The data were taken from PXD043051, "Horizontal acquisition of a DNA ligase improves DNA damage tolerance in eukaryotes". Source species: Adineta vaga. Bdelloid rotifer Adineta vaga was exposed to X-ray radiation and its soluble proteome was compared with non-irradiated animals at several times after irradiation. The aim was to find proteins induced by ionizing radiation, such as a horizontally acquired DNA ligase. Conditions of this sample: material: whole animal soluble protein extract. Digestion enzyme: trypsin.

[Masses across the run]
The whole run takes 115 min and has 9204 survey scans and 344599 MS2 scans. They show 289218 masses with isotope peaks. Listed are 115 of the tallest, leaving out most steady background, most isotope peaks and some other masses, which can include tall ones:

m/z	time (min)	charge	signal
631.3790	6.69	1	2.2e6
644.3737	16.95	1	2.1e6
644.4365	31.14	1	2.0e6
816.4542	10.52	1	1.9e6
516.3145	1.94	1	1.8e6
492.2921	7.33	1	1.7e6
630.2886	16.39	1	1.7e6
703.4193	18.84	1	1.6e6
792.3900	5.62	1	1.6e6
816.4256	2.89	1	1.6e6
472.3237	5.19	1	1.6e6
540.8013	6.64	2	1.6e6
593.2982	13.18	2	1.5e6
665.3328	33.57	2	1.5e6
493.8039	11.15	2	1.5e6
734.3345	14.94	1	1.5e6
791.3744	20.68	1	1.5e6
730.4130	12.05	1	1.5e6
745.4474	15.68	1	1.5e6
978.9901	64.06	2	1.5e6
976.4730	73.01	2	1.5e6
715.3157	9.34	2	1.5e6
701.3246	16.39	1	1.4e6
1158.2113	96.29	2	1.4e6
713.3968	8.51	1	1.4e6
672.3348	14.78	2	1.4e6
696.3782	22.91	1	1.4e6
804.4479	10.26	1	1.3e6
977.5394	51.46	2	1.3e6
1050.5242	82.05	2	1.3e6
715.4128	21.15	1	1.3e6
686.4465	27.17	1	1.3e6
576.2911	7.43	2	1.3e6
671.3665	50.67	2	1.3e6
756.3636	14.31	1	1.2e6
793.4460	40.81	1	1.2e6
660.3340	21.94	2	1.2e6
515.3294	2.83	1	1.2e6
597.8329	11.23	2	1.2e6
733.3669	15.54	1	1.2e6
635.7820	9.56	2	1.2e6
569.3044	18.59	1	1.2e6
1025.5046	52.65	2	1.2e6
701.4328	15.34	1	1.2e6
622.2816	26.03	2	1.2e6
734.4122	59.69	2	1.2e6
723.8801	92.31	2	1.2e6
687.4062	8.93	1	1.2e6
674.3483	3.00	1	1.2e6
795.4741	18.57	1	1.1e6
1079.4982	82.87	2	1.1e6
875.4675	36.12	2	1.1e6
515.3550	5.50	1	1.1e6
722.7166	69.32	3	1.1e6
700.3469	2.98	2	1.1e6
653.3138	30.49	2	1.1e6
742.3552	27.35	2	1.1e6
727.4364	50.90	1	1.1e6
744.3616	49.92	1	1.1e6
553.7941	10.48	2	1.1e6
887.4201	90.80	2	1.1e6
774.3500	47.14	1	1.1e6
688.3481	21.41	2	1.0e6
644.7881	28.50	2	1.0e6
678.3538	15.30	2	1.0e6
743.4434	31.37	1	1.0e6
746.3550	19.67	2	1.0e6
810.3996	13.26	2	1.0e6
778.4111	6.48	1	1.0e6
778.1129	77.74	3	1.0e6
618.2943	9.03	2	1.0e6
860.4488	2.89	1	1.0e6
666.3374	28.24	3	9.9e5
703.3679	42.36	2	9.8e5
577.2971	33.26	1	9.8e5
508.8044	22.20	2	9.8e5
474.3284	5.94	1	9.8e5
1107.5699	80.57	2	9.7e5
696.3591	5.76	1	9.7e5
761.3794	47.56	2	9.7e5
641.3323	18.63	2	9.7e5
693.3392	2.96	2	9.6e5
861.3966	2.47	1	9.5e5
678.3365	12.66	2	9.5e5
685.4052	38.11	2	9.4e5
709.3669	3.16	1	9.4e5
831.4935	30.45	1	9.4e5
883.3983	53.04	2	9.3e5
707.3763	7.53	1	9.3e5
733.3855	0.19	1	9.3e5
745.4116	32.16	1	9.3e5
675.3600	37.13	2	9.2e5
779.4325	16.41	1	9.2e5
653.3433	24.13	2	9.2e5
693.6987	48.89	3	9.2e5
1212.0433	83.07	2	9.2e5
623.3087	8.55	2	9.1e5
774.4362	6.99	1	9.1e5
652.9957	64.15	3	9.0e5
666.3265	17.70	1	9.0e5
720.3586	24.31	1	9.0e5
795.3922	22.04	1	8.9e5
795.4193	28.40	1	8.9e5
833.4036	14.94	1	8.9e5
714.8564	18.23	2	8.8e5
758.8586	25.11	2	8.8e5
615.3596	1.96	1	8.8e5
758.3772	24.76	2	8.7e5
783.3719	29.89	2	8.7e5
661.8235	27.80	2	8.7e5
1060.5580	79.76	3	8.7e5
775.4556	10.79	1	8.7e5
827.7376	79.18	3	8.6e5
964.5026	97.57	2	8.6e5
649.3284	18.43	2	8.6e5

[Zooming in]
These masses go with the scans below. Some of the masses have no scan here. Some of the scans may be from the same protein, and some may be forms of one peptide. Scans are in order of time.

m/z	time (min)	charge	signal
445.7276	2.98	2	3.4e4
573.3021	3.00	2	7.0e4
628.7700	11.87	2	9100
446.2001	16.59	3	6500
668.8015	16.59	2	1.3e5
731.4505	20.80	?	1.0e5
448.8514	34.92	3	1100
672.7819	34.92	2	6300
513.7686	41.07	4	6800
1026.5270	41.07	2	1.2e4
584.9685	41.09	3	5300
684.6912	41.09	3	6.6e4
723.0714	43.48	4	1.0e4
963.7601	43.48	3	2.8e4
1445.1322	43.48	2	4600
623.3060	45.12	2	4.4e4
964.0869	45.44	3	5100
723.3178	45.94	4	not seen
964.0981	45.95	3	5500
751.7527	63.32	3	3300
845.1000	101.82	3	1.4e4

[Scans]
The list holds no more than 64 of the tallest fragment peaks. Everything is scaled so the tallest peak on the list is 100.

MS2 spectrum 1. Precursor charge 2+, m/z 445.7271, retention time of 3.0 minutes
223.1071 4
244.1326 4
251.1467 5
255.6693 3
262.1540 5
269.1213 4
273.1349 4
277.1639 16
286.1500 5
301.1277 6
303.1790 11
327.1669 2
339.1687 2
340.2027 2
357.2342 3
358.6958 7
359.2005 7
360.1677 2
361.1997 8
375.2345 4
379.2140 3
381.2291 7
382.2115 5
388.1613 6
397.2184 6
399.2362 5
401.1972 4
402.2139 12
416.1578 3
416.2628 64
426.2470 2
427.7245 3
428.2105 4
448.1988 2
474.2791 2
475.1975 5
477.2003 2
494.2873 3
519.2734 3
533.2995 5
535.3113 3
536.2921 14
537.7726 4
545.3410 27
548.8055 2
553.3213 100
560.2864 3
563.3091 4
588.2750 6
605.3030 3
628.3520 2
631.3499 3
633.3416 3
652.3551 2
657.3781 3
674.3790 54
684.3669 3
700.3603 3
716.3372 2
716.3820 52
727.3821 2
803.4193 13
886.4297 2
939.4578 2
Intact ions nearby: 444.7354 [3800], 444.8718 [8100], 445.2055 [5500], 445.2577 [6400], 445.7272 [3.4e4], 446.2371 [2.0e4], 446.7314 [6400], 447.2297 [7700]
Best match: SSYHLQR
Match probability: 0.99
From: Ubiquitin-like-conjugating enzyme ATG3 (EDS130_LOCUS23656, A0A814UCN5, Adineta ricciae)
Fragment ions:
273.1349,int. YH-CO
277.1639,y4++
286.1500,y2-NH3
301.1277,int. YH
303.1790,y2
358.6958,y5++
388.1613,int. SYH
399.2362,y3-NH3
402.2139,y6++
416.2628,y3
475.1975,b4
535.3113,y4-H2O
536.2921,y4-NH3
553.3213,y4
560.2864,a5
588.2750,b5
716.3372,b6
716.3820,y5
803.4193,y6

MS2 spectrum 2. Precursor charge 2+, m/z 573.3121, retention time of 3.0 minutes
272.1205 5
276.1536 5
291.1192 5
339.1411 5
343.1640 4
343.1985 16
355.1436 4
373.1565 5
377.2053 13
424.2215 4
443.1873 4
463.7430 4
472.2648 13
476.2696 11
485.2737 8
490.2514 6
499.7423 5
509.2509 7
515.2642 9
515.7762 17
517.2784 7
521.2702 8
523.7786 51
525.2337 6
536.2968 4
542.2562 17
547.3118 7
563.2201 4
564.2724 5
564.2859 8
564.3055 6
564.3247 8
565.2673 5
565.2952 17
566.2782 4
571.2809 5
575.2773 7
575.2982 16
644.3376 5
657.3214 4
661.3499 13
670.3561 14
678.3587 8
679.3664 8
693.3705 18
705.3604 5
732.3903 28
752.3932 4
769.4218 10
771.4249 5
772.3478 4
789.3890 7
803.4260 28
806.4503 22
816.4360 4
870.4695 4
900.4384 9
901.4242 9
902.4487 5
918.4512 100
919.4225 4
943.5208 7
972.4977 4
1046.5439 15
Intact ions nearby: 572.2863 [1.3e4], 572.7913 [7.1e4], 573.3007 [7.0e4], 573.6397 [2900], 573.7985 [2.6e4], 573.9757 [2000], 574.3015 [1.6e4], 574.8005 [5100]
Best match: no peptide assigned

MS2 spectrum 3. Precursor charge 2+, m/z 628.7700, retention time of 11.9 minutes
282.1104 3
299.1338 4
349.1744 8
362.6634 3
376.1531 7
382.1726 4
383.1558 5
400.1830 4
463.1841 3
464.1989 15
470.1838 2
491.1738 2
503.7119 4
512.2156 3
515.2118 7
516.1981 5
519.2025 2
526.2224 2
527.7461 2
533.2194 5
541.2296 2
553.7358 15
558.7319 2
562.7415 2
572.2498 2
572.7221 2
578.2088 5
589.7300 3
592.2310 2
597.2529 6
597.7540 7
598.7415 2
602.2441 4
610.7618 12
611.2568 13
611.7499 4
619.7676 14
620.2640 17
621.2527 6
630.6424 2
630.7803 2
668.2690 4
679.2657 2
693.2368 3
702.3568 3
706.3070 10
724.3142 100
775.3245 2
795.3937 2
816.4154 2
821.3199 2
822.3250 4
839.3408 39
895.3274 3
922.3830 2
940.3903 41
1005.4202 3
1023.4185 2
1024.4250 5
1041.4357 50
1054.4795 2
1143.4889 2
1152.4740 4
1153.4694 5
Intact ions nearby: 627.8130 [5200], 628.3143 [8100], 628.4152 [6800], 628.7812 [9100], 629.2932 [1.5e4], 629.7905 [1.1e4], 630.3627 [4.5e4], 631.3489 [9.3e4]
Best match: NTTTDPYDSDK
Match probability: 0.99
From: Vesicle-fusing ATPase (OKA104_LOCUS17398, A0A819A3W1, Adineta steineri)
Fragment ions:
299.1338,b3-H2O
349.1744,y3
362.6634,y6++
376.1531,int. DPY
400.1830,b4-H2O
463.1841,int. PYDS
464.1989,y4
491.1738,int. DPYD
512.2156,y9-H2O++
515.2118,b5-H2O
516.1981,b5-NH3
533.2194,b5
562.7415,y10-H2O++
578.2088,int. PYDSD
619.7676,parent-H2O++
620.2640,parent-H2O++ isotope
706.3070,y6-H2O
724.3142,y6
775.3245,b7-H2O
839.3408,y7
922.3830,y8-H2O
940.3903,y8
1023.4185,y9-H2O
1041.4357,y9

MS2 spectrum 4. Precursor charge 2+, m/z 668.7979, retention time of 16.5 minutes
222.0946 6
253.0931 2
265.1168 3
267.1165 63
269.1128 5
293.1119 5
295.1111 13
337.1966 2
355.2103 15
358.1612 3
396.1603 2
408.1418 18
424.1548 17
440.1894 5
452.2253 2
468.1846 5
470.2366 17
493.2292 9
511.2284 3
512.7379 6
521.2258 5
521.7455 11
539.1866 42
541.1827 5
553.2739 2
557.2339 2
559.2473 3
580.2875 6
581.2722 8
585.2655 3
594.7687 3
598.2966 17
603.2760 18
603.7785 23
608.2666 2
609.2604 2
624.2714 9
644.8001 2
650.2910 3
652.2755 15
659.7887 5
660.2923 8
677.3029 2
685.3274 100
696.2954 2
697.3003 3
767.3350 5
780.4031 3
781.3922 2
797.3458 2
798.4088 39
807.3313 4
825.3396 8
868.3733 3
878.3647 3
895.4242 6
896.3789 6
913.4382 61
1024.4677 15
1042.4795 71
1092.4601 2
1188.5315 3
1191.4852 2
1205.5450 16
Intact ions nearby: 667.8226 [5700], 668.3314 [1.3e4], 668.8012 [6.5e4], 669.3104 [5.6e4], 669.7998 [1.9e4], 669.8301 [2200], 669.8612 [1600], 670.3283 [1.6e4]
Best match: MYEDISQDHAK
Match probability: 0.99
From: Ubiquitin-like-conjugating enzyme ATG3 (EDS130_LOCUS23656, A0A814UCN5, Adineta ricciae)
Fragment ions:
253.0931,int. DH
265.1168,int. YE-CO
267.1165,a2
293.1119,int. YE
295.1111,b2
337.1966,y3-H2O
355.2103,y3
358.1612,int. EDI
396.1603,a3
408.1418,int. YED
424.1548,b3
452.2253,y4-H2O
468.1846,int. SQDH
470.2366,y4
512.7379,y9-H2O++
521.2258,int. YEDI
521.7455,y9++
539.1866,b4
580.2875,y5-H2O
581.2722,y5-NH3
594.7687,y10-NH3++
598.2966,y5
603.2760,y10++
603.7785,y10++ isotope
659.7887,parent-H2O++
685.3274,y6
780.4031,y7-H2O
781.3922,y7-NH3
798.4088,y7
895.4242,y8-H2O
913.4382,y8
1024.4677,y9-H2O
1042.4795,y9
1188.5315,y10-NH3
1205.5450,y10

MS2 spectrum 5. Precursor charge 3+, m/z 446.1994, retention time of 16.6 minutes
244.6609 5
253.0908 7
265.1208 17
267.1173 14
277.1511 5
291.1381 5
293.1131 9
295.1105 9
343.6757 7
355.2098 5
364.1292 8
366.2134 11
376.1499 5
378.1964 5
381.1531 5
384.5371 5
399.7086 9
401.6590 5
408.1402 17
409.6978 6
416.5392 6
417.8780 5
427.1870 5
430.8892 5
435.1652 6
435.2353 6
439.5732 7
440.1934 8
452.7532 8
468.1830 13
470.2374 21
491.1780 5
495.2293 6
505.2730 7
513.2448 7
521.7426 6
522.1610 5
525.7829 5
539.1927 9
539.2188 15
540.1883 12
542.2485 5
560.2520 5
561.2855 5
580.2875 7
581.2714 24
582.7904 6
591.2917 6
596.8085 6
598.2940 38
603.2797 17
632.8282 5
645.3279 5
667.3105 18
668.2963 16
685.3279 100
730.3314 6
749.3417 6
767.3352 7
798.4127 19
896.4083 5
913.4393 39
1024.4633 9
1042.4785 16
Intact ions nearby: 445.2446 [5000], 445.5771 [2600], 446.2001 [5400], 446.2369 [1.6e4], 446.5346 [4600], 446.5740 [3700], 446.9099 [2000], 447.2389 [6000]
The same neutral mass as scan 4, at another charge and at about the same time. Recurring here: that scan's y4, y5, y6, y7, y8, y9, y9++ and y10++.
Best match: MYEDISQDHAK
Match probability: 0.99
From: Ubiquitin-like-conjugating enzyme ATG3 (EDS130_LOCUS23656, A0A814UCN5, Adineta ricciae)
Fragment ions:
265.1208,int. YE-CO
267.1173,a2
291.1381,y5-NH3++
293.1131,int. YE
295.1105,b2
355.2098,y3
381.1531,int. QDH
399.7086,y7++
408.1402,int. YED
440.1934,parent-H2O+++
468.1830,int. SQDH
470.2374,y4
521.7426,y9++
580.2875,y5-H2O
581.2714,y5-NH3
598.2940,y5
603.2797,y10++
667.3105,y6-H2O
668.2963,y6-NH3
685.3279,y6
798.4127,y7
896.4083,y8-NH3
913.4393,y8
1024.4633,y9-H2O
1042.4785,y9

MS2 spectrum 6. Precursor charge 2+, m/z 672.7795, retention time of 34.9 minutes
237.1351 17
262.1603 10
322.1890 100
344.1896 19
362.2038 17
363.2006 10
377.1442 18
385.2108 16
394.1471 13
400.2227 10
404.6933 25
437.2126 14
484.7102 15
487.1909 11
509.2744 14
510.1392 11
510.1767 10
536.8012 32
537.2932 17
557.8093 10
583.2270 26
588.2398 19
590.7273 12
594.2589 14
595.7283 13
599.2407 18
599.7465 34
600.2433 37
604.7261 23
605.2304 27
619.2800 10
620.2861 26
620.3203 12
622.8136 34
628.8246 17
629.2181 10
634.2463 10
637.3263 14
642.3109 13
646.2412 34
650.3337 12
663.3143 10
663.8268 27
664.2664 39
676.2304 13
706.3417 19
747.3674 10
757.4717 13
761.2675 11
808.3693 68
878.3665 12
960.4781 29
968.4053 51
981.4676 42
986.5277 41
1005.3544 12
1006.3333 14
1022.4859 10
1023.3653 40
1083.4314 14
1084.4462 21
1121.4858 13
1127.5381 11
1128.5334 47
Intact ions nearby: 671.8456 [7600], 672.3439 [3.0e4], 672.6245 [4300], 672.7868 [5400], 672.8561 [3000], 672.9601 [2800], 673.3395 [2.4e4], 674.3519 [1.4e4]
Best match: FNDC(cam)HSFDFR
Match probability: 0.99
From: Uncharacterized protein (EDS130_LOCUS15793, A0A814I1D8, Adineta ricciae)
Fragment ions:
322.1890,y2
377.1442,b3
404.6933,y6++
437.2126,y3
484.7102,y7++
487.1909,int. HSFD
590.7273,y9-NH3++
599.2407,y9++
664.2664,parent-NH3++
761.2675,b6
808.3693,y6
968.4053,y7
1005.3544,b8-H2O
1006.3333,b8-NH3
1023.3653,b8
1083.4314,y8

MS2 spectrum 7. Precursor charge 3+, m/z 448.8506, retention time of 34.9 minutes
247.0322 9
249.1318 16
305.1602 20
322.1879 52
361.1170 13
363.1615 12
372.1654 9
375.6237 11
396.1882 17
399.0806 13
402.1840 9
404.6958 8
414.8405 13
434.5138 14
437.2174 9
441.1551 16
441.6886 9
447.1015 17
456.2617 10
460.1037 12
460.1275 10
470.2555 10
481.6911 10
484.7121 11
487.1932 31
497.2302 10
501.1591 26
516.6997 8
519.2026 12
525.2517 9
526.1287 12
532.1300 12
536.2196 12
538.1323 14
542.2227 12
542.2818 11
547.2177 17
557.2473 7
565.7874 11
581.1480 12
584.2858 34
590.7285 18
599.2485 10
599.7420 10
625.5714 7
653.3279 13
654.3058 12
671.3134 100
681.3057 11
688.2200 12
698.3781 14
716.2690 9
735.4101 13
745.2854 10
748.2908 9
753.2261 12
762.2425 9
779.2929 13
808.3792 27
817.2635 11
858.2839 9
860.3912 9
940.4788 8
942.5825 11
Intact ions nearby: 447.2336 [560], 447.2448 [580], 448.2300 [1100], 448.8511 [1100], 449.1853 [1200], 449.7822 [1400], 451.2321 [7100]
Same neutral mass as scan 6, in a different charge state and at about the same time. The peaks in common include scan 6's y2, y3, y6, y6++, y7++ and y9++.
Best match: FNDC(cam)HSFDFR
Match probability: 0.99
From: Uncharacterized protein (EDS130_LOCUS15793, A0A814I1D8, Adineta ricciae)
Fragment ions:
305.1602,y2-NH3
322.1879,y2
404.6958,y6++
437.2174,y3
484.7121,y7++
487.1932,int. HSFD
542.2227,y8++
584.2858,y4
590.7285,y9-NH3++
599.2485,y9++
671.3134,y5
808.3792,y6

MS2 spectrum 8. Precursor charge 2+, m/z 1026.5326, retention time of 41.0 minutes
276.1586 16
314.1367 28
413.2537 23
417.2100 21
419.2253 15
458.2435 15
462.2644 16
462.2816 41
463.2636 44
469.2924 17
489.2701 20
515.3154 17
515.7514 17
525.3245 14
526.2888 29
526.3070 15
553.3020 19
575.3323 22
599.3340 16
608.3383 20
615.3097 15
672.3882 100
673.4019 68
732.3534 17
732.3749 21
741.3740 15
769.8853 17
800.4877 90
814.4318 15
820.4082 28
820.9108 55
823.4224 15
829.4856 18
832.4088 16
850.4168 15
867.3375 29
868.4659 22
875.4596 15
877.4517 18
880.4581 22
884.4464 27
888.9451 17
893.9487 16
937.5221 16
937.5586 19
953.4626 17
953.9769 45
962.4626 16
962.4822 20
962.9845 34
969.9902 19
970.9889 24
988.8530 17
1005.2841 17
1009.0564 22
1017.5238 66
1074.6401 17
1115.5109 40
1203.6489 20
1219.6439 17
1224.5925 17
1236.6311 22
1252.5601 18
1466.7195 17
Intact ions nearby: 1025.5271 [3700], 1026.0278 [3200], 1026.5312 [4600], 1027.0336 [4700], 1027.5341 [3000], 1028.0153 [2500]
Best match: LWLTGYDEHHKPLSVEK
Match probability: 0.99
From: Ubiquitin-like-conjugating enzyme ATG3 (EDS130_LOCUS23656, A0A814UCN5, Adineta ricciae)
Fragment ions:
276.1586,y2
413.2537,b3
458.2435,int. WLTG
462.2644,y4
526.2888,int. PLSVE
575.3323,y5
672.3882,y6
732.3749,y12-H2O++
741.3740,y12++
769.8853,y13++
800.4877,y7
820.4082,y14++
820.9108,y14++ isotope
880.4581,b15-NH3++
888.9451,b15++
937.5586,y8
953.4626,b16++
969.9902,y16++
1017.5238,parent-H2O++
1115.5109,b9
1203.6489,y10
1252.5601,b10

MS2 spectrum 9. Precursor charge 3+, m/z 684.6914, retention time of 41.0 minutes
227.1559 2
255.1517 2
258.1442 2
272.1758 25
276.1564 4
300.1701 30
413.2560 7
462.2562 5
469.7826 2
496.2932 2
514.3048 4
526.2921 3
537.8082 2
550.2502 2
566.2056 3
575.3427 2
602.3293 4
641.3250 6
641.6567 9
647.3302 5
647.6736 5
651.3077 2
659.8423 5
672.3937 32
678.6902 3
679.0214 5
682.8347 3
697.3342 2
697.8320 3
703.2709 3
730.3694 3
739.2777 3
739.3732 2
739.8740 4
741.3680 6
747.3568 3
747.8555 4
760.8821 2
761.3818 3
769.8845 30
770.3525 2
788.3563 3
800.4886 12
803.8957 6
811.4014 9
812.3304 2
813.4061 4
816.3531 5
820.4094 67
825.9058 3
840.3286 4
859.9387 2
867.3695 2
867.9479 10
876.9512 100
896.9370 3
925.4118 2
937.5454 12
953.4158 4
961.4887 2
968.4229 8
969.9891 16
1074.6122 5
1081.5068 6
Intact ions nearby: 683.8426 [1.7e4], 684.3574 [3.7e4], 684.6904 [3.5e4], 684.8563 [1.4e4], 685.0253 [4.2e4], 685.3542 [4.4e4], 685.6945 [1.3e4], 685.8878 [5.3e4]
Same neutral mass as scan 8, in a different charge state and at about the same time. Shared peaks include that scan's y5, y6, y7, y8, y12++, y13++, y14++ and y16++.
Best match: LWLTGYDEHHKPLSVEK
Match probability: 0.99
From: Ubiquitin-like-conjugating enzyme ATG3 (EDS130_LOCUS23656, A0A814UCN5, Adineta ricciae)
Fragment ions:
258.1442,y2-H2O
272.1758,a2
276.1564,y2
300.1701,b2
413.2560,b3
462.2562,y4
496.2932,b4-H2O
514.3048,b4
526.2921,int. PLSVE
537.8082,y9++
575.3427,y5
602.3293,y10++
659.8423,y11++
672.3937,y6
678.6902,parent-H2O+++
679.0214,parent-NH3+++
739.3732,b12++
741.3680,y12++
760.8821,y13-H2O++
761.3818,y13-H2O++ isotope
769.8845,y13++
800.4886,y7
811.4014,y14-H2O++
820.4094,y14++
867.9479,y15-H2O++
876.9512,y15++
937.5454,y8
969.9891,y16++
1074.6122,y9

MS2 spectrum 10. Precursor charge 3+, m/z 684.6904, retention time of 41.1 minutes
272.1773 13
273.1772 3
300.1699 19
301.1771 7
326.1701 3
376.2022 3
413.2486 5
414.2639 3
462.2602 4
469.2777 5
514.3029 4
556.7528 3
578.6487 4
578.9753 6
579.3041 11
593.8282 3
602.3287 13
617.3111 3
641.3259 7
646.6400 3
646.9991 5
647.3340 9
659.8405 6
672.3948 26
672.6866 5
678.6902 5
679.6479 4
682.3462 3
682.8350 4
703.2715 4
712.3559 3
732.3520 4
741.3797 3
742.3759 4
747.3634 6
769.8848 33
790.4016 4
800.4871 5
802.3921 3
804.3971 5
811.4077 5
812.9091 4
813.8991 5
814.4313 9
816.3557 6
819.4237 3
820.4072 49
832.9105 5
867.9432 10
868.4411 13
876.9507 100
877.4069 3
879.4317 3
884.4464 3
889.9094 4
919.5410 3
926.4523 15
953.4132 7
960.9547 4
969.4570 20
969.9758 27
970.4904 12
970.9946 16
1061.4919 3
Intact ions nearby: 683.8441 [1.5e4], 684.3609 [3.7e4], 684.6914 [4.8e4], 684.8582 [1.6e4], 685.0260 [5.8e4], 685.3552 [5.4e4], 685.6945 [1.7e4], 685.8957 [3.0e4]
Same neutral mass as scan 8, in a different charge state and at about the same time. The peaks in common include that scan's y4, y6, y7, y12++, y13++ and y14++.
Best match: LWLTGYDEHHKPLSVEK
Match probability: 0.99
From: Ubiquitin-like-conjugating enzyme ATG3 (EDS130_LOCUS23656, A0A814UCN5, Adineta ricciae)
Fragment ions:
272.1773,a2
300.1699,b2
462.2602,y4
469.2777,y8++
514.3029,b4
602.3287,y10++
646.9991,y16+++
647.3340,y16+++ isotope
659.8405,y11++
672.3948,y6
678.6902,parent-H2O+++
741.3797,y12++
769.8848,y13++
800.4871,y7
811.4077,y14-H2O++
820.4072,y14++
867.9432,y15-H2O++
868.4411,y15-NH3++
876.9507,y15++
919.5410,y8-H2O

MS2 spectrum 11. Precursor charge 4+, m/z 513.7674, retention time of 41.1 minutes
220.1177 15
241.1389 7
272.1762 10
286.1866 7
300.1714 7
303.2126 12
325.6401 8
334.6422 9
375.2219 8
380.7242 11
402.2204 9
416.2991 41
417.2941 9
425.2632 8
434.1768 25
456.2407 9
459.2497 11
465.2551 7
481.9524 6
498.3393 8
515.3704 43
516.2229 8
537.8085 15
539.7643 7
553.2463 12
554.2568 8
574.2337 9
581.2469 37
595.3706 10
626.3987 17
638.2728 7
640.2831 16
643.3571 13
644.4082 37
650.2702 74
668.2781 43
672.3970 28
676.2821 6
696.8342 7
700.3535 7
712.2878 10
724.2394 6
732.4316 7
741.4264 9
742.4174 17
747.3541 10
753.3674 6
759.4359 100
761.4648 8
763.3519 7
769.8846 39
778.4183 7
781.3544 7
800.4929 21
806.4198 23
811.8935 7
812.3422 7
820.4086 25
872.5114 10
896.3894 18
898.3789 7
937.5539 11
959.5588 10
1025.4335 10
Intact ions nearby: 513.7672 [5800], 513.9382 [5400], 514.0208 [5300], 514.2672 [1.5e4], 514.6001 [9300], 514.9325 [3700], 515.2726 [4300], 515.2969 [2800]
Same neutral mass as scan 10, in a different charge state and at about the same time. Shared peaks include scan 10's b2, y6, y7, y13++ and y14++.
Best match: LWLTGYDEHHKPLSVEK
Match probability: 0.99
From: Ubiquitin-like-conjugating enzyme ATG3 (EDS130_LOCUS23656, A0A814UCN5, Adineta ricciae)
Fragment ions:
272.1762,a2
300.1714,b2
375.2219,y3
537.8085,y9++
672.3970,y6
769.8846,y13++
800.4929,y7
811.8935,y14-NH3++
820.4086,y14++
937.5539,y8

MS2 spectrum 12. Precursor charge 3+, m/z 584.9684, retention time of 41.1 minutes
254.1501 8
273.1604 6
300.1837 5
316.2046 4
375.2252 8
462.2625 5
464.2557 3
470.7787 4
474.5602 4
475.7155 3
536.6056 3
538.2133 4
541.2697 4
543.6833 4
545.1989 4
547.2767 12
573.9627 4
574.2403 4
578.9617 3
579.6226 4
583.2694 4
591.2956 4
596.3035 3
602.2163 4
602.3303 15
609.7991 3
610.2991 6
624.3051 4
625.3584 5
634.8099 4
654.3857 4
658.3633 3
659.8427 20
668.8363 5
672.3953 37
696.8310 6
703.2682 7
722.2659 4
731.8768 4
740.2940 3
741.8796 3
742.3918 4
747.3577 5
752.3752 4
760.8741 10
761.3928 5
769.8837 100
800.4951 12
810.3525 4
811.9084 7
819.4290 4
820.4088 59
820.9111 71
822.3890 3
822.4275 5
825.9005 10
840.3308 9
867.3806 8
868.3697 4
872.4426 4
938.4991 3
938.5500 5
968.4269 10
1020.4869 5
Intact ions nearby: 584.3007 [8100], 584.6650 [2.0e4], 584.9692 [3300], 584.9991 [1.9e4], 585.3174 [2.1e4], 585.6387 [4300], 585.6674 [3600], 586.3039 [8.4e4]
Against scan 11, this peptide measures about 299.16 Da lighter. The two peak together, so the shorter may have broken off the longer in the ion source. Recurring here: that scan's y3, y6, y7, y13++ and y14++.
Best match: LTGYDEHHKPLSVEK
Match probability: 0.99
From: Ubiquitin-like-conjugating enzyme ATG3 (EDS130_LOCUS23656, A0A814UCN5, Adineta ricciae)
Fragment ions:
254.1501,b3-H2O
375.2252,y3
462.2625,y4
545.1989,int. YDEH
547.2767,y14+++
578.9617,parent-H2O+++
602.3303,y10++
654.3857,y6-H2O
659.8427,y11++
672.3953,y6
760.8741,y13-H2O++
769.8837,y13++
800.4951,y7
820.4088,y14++
820.9111,y14++ isotope

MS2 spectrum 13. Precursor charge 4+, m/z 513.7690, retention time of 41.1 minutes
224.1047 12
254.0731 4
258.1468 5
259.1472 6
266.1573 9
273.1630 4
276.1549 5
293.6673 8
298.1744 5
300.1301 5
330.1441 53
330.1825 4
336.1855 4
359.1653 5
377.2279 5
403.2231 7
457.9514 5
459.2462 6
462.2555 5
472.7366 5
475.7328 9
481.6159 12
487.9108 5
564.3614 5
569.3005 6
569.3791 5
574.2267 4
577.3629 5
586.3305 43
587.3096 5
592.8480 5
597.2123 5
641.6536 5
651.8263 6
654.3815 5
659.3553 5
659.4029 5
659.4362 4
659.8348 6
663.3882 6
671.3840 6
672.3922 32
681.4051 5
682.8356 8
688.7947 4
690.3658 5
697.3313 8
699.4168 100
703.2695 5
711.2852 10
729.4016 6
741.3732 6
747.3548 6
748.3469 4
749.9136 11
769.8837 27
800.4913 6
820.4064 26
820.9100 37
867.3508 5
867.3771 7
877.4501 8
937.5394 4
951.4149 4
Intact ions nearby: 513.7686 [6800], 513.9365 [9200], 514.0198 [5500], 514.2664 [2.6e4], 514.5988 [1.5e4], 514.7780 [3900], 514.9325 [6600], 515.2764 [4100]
The same neutral mass as scan 10, in a different charge state and at about the same time. The peaks in common include scan 10's y4, y6, y7, y11++, y12++, y13++ and y14++.
Best match: LWLTGYDEHHKPLSVEK
Match probability: 0.99
From: Ubiquitin-like-conjugating enzyme ATG3 (EDS130_LOCUS23656, A0A814UCN5, Adineta ricciae)
Fragment ions:
258.1468,y2-H2O
276.1549,y2
462.2555,y4
654.3815,y6-H2O
659.8348,y11++
672.3922,y6
741.3732,y12++
769.8837,y13++
800.4913,y7
820.4064,y14++
820.9100,y14++ isotope
937.5394,y8

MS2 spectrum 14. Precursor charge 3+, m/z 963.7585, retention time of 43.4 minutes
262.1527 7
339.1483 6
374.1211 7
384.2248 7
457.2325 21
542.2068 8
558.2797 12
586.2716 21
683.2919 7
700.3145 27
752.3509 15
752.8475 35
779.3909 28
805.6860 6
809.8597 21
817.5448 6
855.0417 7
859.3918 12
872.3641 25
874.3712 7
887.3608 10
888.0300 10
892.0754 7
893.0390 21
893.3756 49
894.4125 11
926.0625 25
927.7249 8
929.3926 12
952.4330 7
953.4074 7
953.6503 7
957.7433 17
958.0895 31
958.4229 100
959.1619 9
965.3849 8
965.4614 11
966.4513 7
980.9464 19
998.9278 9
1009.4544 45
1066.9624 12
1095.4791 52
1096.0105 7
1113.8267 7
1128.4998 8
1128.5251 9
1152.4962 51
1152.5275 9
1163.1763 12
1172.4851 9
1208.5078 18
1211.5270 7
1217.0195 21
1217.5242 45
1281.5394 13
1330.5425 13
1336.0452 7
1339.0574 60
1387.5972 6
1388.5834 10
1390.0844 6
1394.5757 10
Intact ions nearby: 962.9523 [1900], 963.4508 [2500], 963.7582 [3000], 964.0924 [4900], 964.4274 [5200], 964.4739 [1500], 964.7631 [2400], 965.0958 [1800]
Best match: IVDEENGDGGWVDTHHYADSTVTESR
Match probability: 0.99
From: Ubiquitin-like-conjugating enzyme ATG3 (EDS130_LOCUS23656, A0A814UCN5, Adineta ricciae)
Fragment ions:
262.1527,y2
374.1211,int. DEE
457.2325,b4
558.2797,a5
586.2716,b5
683.2919,b6-NH3
700.3145,b6
752.3509,y13++
779.3909,y7
809.8597,y14++
859.3918,y15++
872.3641,b8
893.0390,y24+++
893.3756,y24+++ isotope
894.4125,y8
926.0625,y25+++
929.3926,b9
952.4330,y16++
957.7433,parent-H2O+++
958.0895,parent-NH3+++
958.4229,parent-NH3+++ isotope
965.4614,y9
980.9464,y17++
1009.4544,y18++
1066.9624,y19++
1095.4791,y20++
1128.5251,y10
1152.4962,y21++
1172.4851,b11
1208.5078,y22-NH3++
1217.0195,y22++
1217.5242,y22++ isotope
1281.5394,y23++
1330.5425,y24-NH3++
1339.0574,y24++
1388.5834,y25++

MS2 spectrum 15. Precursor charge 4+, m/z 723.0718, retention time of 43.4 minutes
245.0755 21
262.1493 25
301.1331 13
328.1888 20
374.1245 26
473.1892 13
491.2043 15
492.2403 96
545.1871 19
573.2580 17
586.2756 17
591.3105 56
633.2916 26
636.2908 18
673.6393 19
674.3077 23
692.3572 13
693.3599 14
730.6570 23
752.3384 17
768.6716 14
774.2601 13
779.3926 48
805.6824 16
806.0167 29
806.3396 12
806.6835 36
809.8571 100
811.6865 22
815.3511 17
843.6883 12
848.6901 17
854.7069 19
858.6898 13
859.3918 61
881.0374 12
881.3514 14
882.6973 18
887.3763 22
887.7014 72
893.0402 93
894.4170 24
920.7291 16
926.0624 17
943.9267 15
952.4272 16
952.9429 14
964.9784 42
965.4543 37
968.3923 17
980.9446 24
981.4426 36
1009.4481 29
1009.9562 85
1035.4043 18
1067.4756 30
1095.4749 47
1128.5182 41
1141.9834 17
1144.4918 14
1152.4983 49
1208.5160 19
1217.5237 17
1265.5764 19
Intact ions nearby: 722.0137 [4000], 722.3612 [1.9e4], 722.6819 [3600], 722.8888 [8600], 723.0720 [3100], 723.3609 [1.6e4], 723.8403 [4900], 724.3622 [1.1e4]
Same neutral mass as scan 14, at another charge and at about the same time. The peaks in common include scan 14's y15++, y16++, y17++, y18++, y20++, y21++, y24+++ and y25+++.
Best match: IVDEENGDGGWVDTHHYADSTVTESR
Match probability: 0.99
From: Ubiquitin-like-conjugating enzyme ATG3 (EDS130_LOCUS23656, A0A814UCN5, Adineta ricciae)
Fragment ions:
245.0755,int. DE
262.1493,y2
328.1888,b3
473.1892,int. VDEE
492.2403,y4
573.2580,y15+++
586.2756,b5
591.3105,y5
633.2916,y11++
692.3572,y6
730.6570,y20+++
752.3384,y13++
768.6716,y21+++
779.3926,y7
809.8571,y14++
811.6865,y22+++
854.7069,y23+++
859.3918,y15++
893.0402,y24+++
894.4170,y8
926.0624,y25+++
943.9267,y16-NH3++
952.4272,y16++
965.4543,y9
968.3923,b10-H2O
980.9446,y17++
981.4426,y17++ isotope
1009.4481,y18++
1095.4749,y20++
1128.5182,y10
1152.4983,y21++
1208.5160,y22-NH3++
1265.5764,y11

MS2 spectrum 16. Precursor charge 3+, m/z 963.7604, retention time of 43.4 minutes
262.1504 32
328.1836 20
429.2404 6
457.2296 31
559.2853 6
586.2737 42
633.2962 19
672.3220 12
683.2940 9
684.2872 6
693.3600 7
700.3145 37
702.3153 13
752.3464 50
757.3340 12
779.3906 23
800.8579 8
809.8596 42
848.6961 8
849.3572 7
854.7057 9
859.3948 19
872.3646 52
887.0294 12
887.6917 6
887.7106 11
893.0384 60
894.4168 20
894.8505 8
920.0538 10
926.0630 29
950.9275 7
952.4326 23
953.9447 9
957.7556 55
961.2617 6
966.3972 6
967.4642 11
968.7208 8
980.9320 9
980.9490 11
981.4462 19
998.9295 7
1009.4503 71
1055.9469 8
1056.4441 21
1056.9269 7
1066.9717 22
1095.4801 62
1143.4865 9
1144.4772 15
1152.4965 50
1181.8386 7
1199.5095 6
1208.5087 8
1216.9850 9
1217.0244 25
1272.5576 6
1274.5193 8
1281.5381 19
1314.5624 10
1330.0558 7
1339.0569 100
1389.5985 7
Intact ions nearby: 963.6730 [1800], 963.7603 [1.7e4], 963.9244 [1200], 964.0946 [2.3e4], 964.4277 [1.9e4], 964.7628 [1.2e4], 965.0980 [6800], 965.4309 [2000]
Same neutral mass as scan 15, in a different charge state and at about the same time. The peaks in common include that scan's y15++, y16++, y17++, y18++, y20++, y21++, y24+++ and y25+++.
Best match: IVDEENGDGGWVDTHHYADSTVTESR
Match probability: 0.99
From: Ubiquitin-like-conjugating enzyme ATG3 (EDS130_LOCUS23656, A0A814UCN5, Adineta ricciae)
Fragment ions:
262.1504,y2
328.1836,b3
457.2296,b4
586.2737,b5
633.2962,y11++
672.3220,a6
683.2940,b6-NH3
700.3145,b6
752.3464,y13++
757.3340,b7
779.3906,y7
800.8579,y14-H2O++
809.8596,y14++
859.3948,y15++
872.3646,b8
893.0384,y24+++
894.4168,y8
926.0630,y25+++
952.4326,y16++
957.7556,parent-H2O+++
980.9490,y17++
981.4462,y17++ isotope
1009.4503,y18++
1055.9469,b19++
1066.9717,y19++
1095.4801,y20++
1143.4865,y21-H2O++
1152.4965,y21++
1199.5095,b22++
1208.5087,y22-NH3++
1217.0244,y22++
1281.5381,y23++
1314.5624,b24++
1330.0558,y24-H2O++
1339.0569,y24++

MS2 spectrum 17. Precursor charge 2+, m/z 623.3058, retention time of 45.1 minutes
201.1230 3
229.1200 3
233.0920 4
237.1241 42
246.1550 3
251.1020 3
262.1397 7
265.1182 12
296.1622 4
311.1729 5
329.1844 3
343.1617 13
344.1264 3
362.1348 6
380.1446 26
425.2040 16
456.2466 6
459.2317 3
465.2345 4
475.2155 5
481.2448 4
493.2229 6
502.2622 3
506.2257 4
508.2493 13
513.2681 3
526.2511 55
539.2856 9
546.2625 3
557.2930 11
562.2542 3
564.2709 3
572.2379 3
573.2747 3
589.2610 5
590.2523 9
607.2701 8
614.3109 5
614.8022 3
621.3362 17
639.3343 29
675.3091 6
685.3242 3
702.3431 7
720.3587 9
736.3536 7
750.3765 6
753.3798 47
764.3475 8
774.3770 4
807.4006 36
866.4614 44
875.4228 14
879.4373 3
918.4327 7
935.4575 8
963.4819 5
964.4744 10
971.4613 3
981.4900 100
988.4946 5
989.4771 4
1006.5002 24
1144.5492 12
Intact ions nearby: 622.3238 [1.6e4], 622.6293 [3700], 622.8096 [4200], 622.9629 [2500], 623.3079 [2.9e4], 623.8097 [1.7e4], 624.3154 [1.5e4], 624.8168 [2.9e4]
Best match: TYDLNITYDK
Match probability: 0.99
From: Ubiquitin-like-conjugating enzyme ATG3 (EDS130_LOCUS23656, A0A814UCN5, Adineta ricciae)
Fragment ions:
201.1230,int. DL-CO
229.1200,int. DL
237.1241,a2
262.1397,y2
265.1182,b2
311.1729,int. NIT-H2O
329.1844,int. NIT
343.1617,int. DLN
362.1348,b3-H2O
380.1446,b3
425.2040,y3
456.2466,int. DLNI
465.2345,a4
475.2155,b4-H2O
493.2229,b4
506.2257,int. YDLN
526.2511,y4
564.2709,y9-NH3++
589.2610,b5-H2O
590.2523,b5-NH3
607.2701,b5
639.3343,y5
702.3431,b6-H2O
720.3587,b6
736.3536,y6-NH3
753.3798,y6
866.4614,y7
963.4819,y8-H2O
981.4900,y8
1144.5492,y9

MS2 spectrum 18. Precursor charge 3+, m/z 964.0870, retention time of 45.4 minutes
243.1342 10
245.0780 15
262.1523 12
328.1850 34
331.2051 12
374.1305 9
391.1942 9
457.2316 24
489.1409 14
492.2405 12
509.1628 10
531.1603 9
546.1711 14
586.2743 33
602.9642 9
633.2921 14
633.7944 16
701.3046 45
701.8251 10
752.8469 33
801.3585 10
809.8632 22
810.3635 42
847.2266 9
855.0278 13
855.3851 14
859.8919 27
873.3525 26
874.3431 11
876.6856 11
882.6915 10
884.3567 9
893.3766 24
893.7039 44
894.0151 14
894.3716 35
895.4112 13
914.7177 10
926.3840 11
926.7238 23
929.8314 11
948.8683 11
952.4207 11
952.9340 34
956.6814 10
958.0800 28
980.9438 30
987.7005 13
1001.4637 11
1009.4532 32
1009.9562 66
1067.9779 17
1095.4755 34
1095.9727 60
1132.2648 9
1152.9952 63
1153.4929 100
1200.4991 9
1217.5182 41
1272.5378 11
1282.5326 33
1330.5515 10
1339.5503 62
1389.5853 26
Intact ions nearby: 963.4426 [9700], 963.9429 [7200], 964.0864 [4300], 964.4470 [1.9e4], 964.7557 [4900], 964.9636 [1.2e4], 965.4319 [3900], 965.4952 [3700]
Relative to scan 16, this peptide measures about 0.98 Da heavier. Recurring here: that scan's b5, y2, y11++, y14++, y16++, y17++, y18++ and y20++. Moved by the same mass, divided by the ion's charge: scan 16's b6 to 701.3046, b8 to 873.3525, y21++ to 1152.9952, y22++ to 1217.5182, y24++ to 1339.5503.
Best match: IVDEEN(deam)GDGGWVDTHHYADSTVTESR
Match probability: 0.90
From: Ubiquitin-like-conjugating enzyme ATG3 (EDS130_LOCUS23656, A0A814UCN5, Adineta ricciae)
Fragment ions:
262.1523,y2
328.1850,b3
391.1942,y3
457.2316,b4
492.2405,y4
586.2743,b5
633.2921,y11++
633.7944,y11++ isotope
701.3046,b6
701.8251,y12++
801.3585,y14-NH3++
809.8632,y14++
810.3635,y14++ isotope
855.0278,y23+++
873.3525,b8
952.4207,y16++
958.0800,parent-H2O+++
980.9438,y17++
1009.4532,y18++
1009.9562,y18++ isotope
1095.4755,y20++
1095.9727,y20++ isotope
1152.9952,y21++
1153.4929,y21++ isotope
1217.5182,y22++
1272.5378,b12
1330.5515,y24-H2O++
1339.5503,y24++

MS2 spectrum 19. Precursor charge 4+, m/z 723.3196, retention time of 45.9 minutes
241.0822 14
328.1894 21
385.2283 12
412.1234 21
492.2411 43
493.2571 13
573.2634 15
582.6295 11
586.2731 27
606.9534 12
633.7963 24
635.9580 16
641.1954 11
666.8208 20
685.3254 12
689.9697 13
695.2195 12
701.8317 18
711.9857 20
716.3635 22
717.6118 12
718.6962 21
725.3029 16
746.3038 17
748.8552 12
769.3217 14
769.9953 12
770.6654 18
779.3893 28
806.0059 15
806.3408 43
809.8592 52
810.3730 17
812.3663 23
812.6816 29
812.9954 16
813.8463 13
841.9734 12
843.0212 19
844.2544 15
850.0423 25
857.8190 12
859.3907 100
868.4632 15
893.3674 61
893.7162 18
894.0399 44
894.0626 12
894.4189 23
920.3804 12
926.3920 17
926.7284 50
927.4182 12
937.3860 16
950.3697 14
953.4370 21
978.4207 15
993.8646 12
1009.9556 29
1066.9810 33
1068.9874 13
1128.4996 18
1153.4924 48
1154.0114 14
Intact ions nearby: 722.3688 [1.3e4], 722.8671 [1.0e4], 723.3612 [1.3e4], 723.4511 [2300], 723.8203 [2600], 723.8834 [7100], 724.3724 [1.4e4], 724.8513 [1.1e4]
Best match: IVDEENGDGGWVDTHHYADSTVTESR with an M+1 precursor
Match probability: 0.45
Alternatives: IVDEEN(deam)GDGGWVDTHHYADSTVTESR, probability 0.45
From: Ubiquitin-like-conjugating enzyme ATG3 (EDS130_LOCUS23656, A0A814UCN5, Adineta ricciae)
Fragment ions (first sequence):
328.1894,b3
492.2411,y4
573.2634,y15+++
586.2731,b5
701.8317,y12++
779.3893,y7
809.8592,y14++
859.3907,y15++
894.4189,y8
1066.9810,y19++

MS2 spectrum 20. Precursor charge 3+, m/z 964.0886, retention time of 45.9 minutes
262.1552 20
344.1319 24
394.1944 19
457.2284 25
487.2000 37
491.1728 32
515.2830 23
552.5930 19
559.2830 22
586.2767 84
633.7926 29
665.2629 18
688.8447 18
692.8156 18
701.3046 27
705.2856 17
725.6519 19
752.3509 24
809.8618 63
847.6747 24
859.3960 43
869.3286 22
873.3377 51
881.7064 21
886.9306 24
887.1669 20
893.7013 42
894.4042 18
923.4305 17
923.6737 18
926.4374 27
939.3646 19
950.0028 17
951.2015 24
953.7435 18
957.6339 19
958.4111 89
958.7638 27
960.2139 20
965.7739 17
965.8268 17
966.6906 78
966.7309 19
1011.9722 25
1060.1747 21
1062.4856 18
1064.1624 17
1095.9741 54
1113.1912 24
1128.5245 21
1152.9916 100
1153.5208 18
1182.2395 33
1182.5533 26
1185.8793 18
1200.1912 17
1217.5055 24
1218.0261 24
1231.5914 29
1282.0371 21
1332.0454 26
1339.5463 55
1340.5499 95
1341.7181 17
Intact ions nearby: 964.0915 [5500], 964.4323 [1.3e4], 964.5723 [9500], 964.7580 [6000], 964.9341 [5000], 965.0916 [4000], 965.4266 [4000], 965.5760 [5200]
Best match: IVDEEN(deam)GDGGWVDTHHYADSTVTESR
Match probability: 0.40
From: Ubiquitin-like-conjugating enzyme ATG3 (EDS130_LOCUS23656, A0A814UCN5, Adineta ricciae), if the peptide is right
Fragment ions:
262.1552,y2
457.2284,b4
586.2767,b5
692.8156,y12-H2O++
701.3046,b6
752.3509,y13++
809.8618,y14++
859.3960,y15++
873.3377,b8
894.4042,y8
958.4111,parent-NH3+++
1128.5245,y10
1152.9916,y21++
1217.5055,y22++
1282.0371,y23++
1339.5463,y24++

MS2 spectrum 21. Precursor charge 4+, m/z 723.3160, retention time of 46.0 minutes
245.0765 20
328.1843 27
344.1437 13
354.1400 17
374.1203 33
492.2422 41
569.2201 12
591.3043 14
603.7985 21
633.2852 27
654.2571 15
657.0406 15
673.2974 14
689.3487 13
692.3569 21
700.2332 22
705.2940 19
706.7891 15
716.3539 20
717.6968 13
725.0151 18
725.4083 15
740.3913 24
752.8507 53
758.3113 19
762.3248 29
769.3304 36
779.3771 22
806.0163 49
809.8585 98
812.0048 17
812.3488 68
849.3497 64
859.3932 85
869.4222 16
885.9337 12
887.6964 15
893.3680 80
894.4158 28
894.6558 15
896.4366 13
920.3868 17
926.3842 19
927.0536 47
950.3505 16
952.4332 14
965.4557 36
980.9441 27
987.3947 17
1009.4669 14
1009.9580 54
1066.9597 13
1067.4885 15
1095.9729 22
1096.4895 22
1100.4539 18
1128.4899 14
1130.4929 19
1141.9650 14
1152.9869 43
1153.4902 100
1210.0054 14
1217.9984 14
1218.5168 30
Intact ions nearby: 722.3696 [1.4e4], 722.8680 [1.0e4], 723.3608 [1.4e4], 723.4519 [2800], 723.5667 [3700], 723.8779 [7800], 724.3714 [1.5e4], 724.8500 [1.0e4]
The same neutral mass as scan 18, at another charge. Shared peaks include scan 18's b3, y4, y11++, y14++, y16++, y17++, y18++ and y21++.
Best match: IVDEEN(deam)GDGGWVDTHHYADSTVTESR
Match probability: 0.80
From: Ubiquitin-like-conjugating enzyme ATG3 (EDS130_LOCUS23656, A0A814UCN5, Adineta ricciae), if the peptide is right
Fragment ions:
328.1843,b3
344.1437,int. VDE
354.1400,int. DTH
374.1203,int. DEE
492.2422,y4
591.3043,y5
633.2852,y11++
673.2974,y18+++
692.3569,y6
758.3113,b7
779.3771,y7
809.8585,y14++
812.0048,y22+++
859.3932,y15++
893.3680,y24+++
894.4158,y8
926.3842,y25+++
952.4332,y16++
965.4557,y9
980.9441,y17++
987.3947,b10
1009.4669,y18++
1066.9597,y19++
1141.9650,b21-NH3++
1152.9869,y21++
1153.4902,y21++ isotope

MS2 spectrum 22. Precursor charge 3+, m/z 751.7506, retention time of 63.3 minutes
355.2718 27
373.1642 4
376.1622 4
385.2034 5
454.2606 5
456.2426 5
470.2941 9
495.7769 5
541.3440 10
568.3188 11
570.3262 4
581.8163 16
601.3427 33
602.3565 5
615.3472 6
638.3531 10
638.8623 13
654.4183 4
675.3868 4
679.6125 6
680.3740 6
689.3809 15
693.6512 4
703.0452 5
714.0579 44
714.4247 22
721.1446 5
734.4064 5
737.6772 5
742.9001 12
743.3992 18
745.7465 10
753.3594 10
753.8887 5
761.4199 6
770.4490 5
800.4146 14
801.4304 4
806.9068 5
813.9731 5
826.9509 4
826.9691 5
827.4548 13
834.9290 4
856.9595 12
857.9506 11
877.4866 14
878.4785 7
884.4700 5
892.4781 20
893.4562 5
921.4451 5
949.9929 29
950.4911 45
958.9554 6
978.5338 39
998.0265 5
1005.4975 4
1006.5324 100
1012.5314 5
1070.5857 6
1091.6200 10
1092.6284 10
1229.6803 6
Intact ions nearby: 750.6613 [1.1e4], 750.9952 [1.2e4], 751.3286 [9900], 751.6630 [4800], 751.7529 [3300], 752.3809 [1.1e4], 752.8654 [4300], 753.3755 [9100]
Best match: not identified

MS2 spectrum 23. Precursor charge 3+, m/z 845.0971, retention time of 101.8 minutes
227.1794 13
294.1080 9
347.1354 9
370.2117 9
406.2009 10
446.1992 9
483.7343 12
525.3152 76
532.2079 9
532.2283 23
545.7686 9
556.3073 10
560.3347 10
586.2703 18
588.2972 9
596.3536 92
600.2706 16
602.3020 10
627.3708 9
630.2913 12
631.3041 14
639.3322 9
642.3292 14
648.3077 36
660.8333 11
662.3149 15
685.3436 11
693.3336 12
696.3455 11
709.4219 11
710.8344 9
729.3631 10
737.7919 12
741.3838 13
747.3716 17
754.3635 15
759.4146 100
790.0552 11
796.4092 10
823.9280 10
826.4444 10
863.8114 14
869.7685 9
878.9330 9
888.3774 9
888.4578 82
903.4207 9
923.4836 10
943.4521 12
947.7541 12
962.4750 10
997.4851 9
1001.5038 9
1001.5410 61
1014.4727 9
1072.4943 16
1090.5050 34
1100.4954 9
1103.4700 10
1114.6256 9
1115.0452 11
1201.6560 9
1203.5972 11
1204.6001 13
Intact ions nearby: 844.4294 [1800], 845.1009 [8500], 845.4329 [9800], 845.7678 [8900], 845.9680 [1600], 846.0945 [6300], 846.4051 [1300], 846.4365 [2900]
Best match: SSLSC(pam)VVVDELESLLEYAPVGPR
Match probability: 0.70
From: Vesicle-fusing ATPase (OKA104_LOCUS17398, A0A819A3W1, Adineta steineri), if the peptide is right
Fragment ions:
406.2009,int. LEY
525.3152,y5
596.3536,y6
630.2913,b6-H2O
648.3077,b6
729.3631,b7-H2O
747.3716,b7
759.4146,y7
888.4578,y8
943.4521,b9-H2O
1001.5410,y9
1072.4943,b10-H2O
1090.5050,b10
1114.6256,y10
1201.6560,y11
1203.5972,b11
1204.6001,b11 isotope

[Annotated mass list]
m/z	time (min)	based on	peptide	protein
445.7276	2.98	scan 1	SSYHLQR	Ubiquitin-like-conjugating enzyme ATG3 (A0A814UCN5)
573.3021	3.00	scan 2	unassigned	-
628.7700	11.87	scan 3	NTTTDPYDSDK	Vesicle-fusing ATPase (A0A819A3W1)
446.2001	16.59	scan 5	MYEDISQDHAK	Ubiquitin-like-conjugating enzyme ATG3 (A0A814UCN5)
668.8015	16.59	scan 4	MYEDISQDHAK	Ubiquitin-like-conjugating enzyme ATG3 (A0A814UCN5)
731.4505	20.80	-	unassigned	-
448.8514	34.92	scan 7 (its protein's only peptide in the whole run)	FNDC(cam)HSFDFR	Uncharacterized protein (A0A814I1D8) (rests on one peptide)
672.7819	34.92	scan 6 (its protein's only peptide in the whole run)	FNDC(cam)HSFDFR	Uncharacterized protein (A0A814I1D8) (rests on one peptide)
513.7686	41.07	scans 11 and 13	LWLTGYDEHHKPLSVEK	Ubiquitin-like-conjugating enzyme ATG3 (A0A814UCN5)
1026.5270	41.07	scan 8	LWLTGYDEHHKPLSVEK	Ubiquitin-like-conjugating enzyme ATG3 (A0A814UCN5)
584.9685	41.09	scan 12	LTGYDEHHKPLSVEK	Ubiquitin-like-conjugating enzyme ATG3 (A0A814UCN5)
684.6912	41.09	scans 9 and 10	LWLTGYDEHHKPLSVEK	Ubiquitin-like-conjugating enzyme ATG3 (A0A814UCN5)
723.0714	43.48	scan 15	IVDEENGDGGWVDTHHYADSTVTESR	Ubiquitin-like-conjugating enzyme ATG3 (A0A814UCN5)
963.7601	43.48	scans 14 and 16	IVDEENGDGGWVDTHHYADSTVTESR	Ubiquitin-like-conjugating enzyme ATG3 (A0A814UCN5)
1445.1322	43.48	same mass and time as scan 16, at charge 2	IVDEENGDGGWVDTHHYADSTVTESR	Ubiquitin-like-conjugating enzyme ATG3 (A0A814UCN5)
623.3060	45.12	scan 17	TYDLNITYDK	Ubiquitin-like-conjugating enzyme ATG3 (A0A814UCN5)
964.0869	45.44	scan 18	IVDEEN(deam)GDGGWVDTHHYADSTVTESR	Ubiquitin-like-conjugating enzyme ATG3 (A0A814UCN5)
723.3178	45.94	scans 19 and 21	IVDEEN(deam)GDGGWVDTHHYADSTVTESR (uncertain)	Ubiquitin-like-conjugating enzyme ATG3 (A0A814UCN5), if the peptide is right
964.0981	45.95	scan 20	IVDEEN(deam)GDGGWVDTHHYADSTVTESR (only a guess)	Ubiquitin-like-conjugating enzyme ATG3 (A0A814UCN5), if the peptide is right
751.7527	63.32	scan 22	unassigned	-
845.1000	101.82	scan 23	SSLSC(pam)VVVDELESLLEYAPVGPR (uncertain)	Vesicle-fusing ATPase (A0A819A3W1), if the peptide is right

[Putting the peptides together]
- Scans 1, 4, 5, 8, 9, 10, 11, 12, 13, 14, 15, 16, 17, 18 and 19: 6 peptides of Ubiquitin-like-conjugating enzyme ATG3 (EDS130_LOCUS23656, A0A814UCN5, Adineta ricciae). These scans cover residues 25-31, 67-92, 167-176 and 183-210 of its 283 residues. Scans 20 and 21 may belong here too.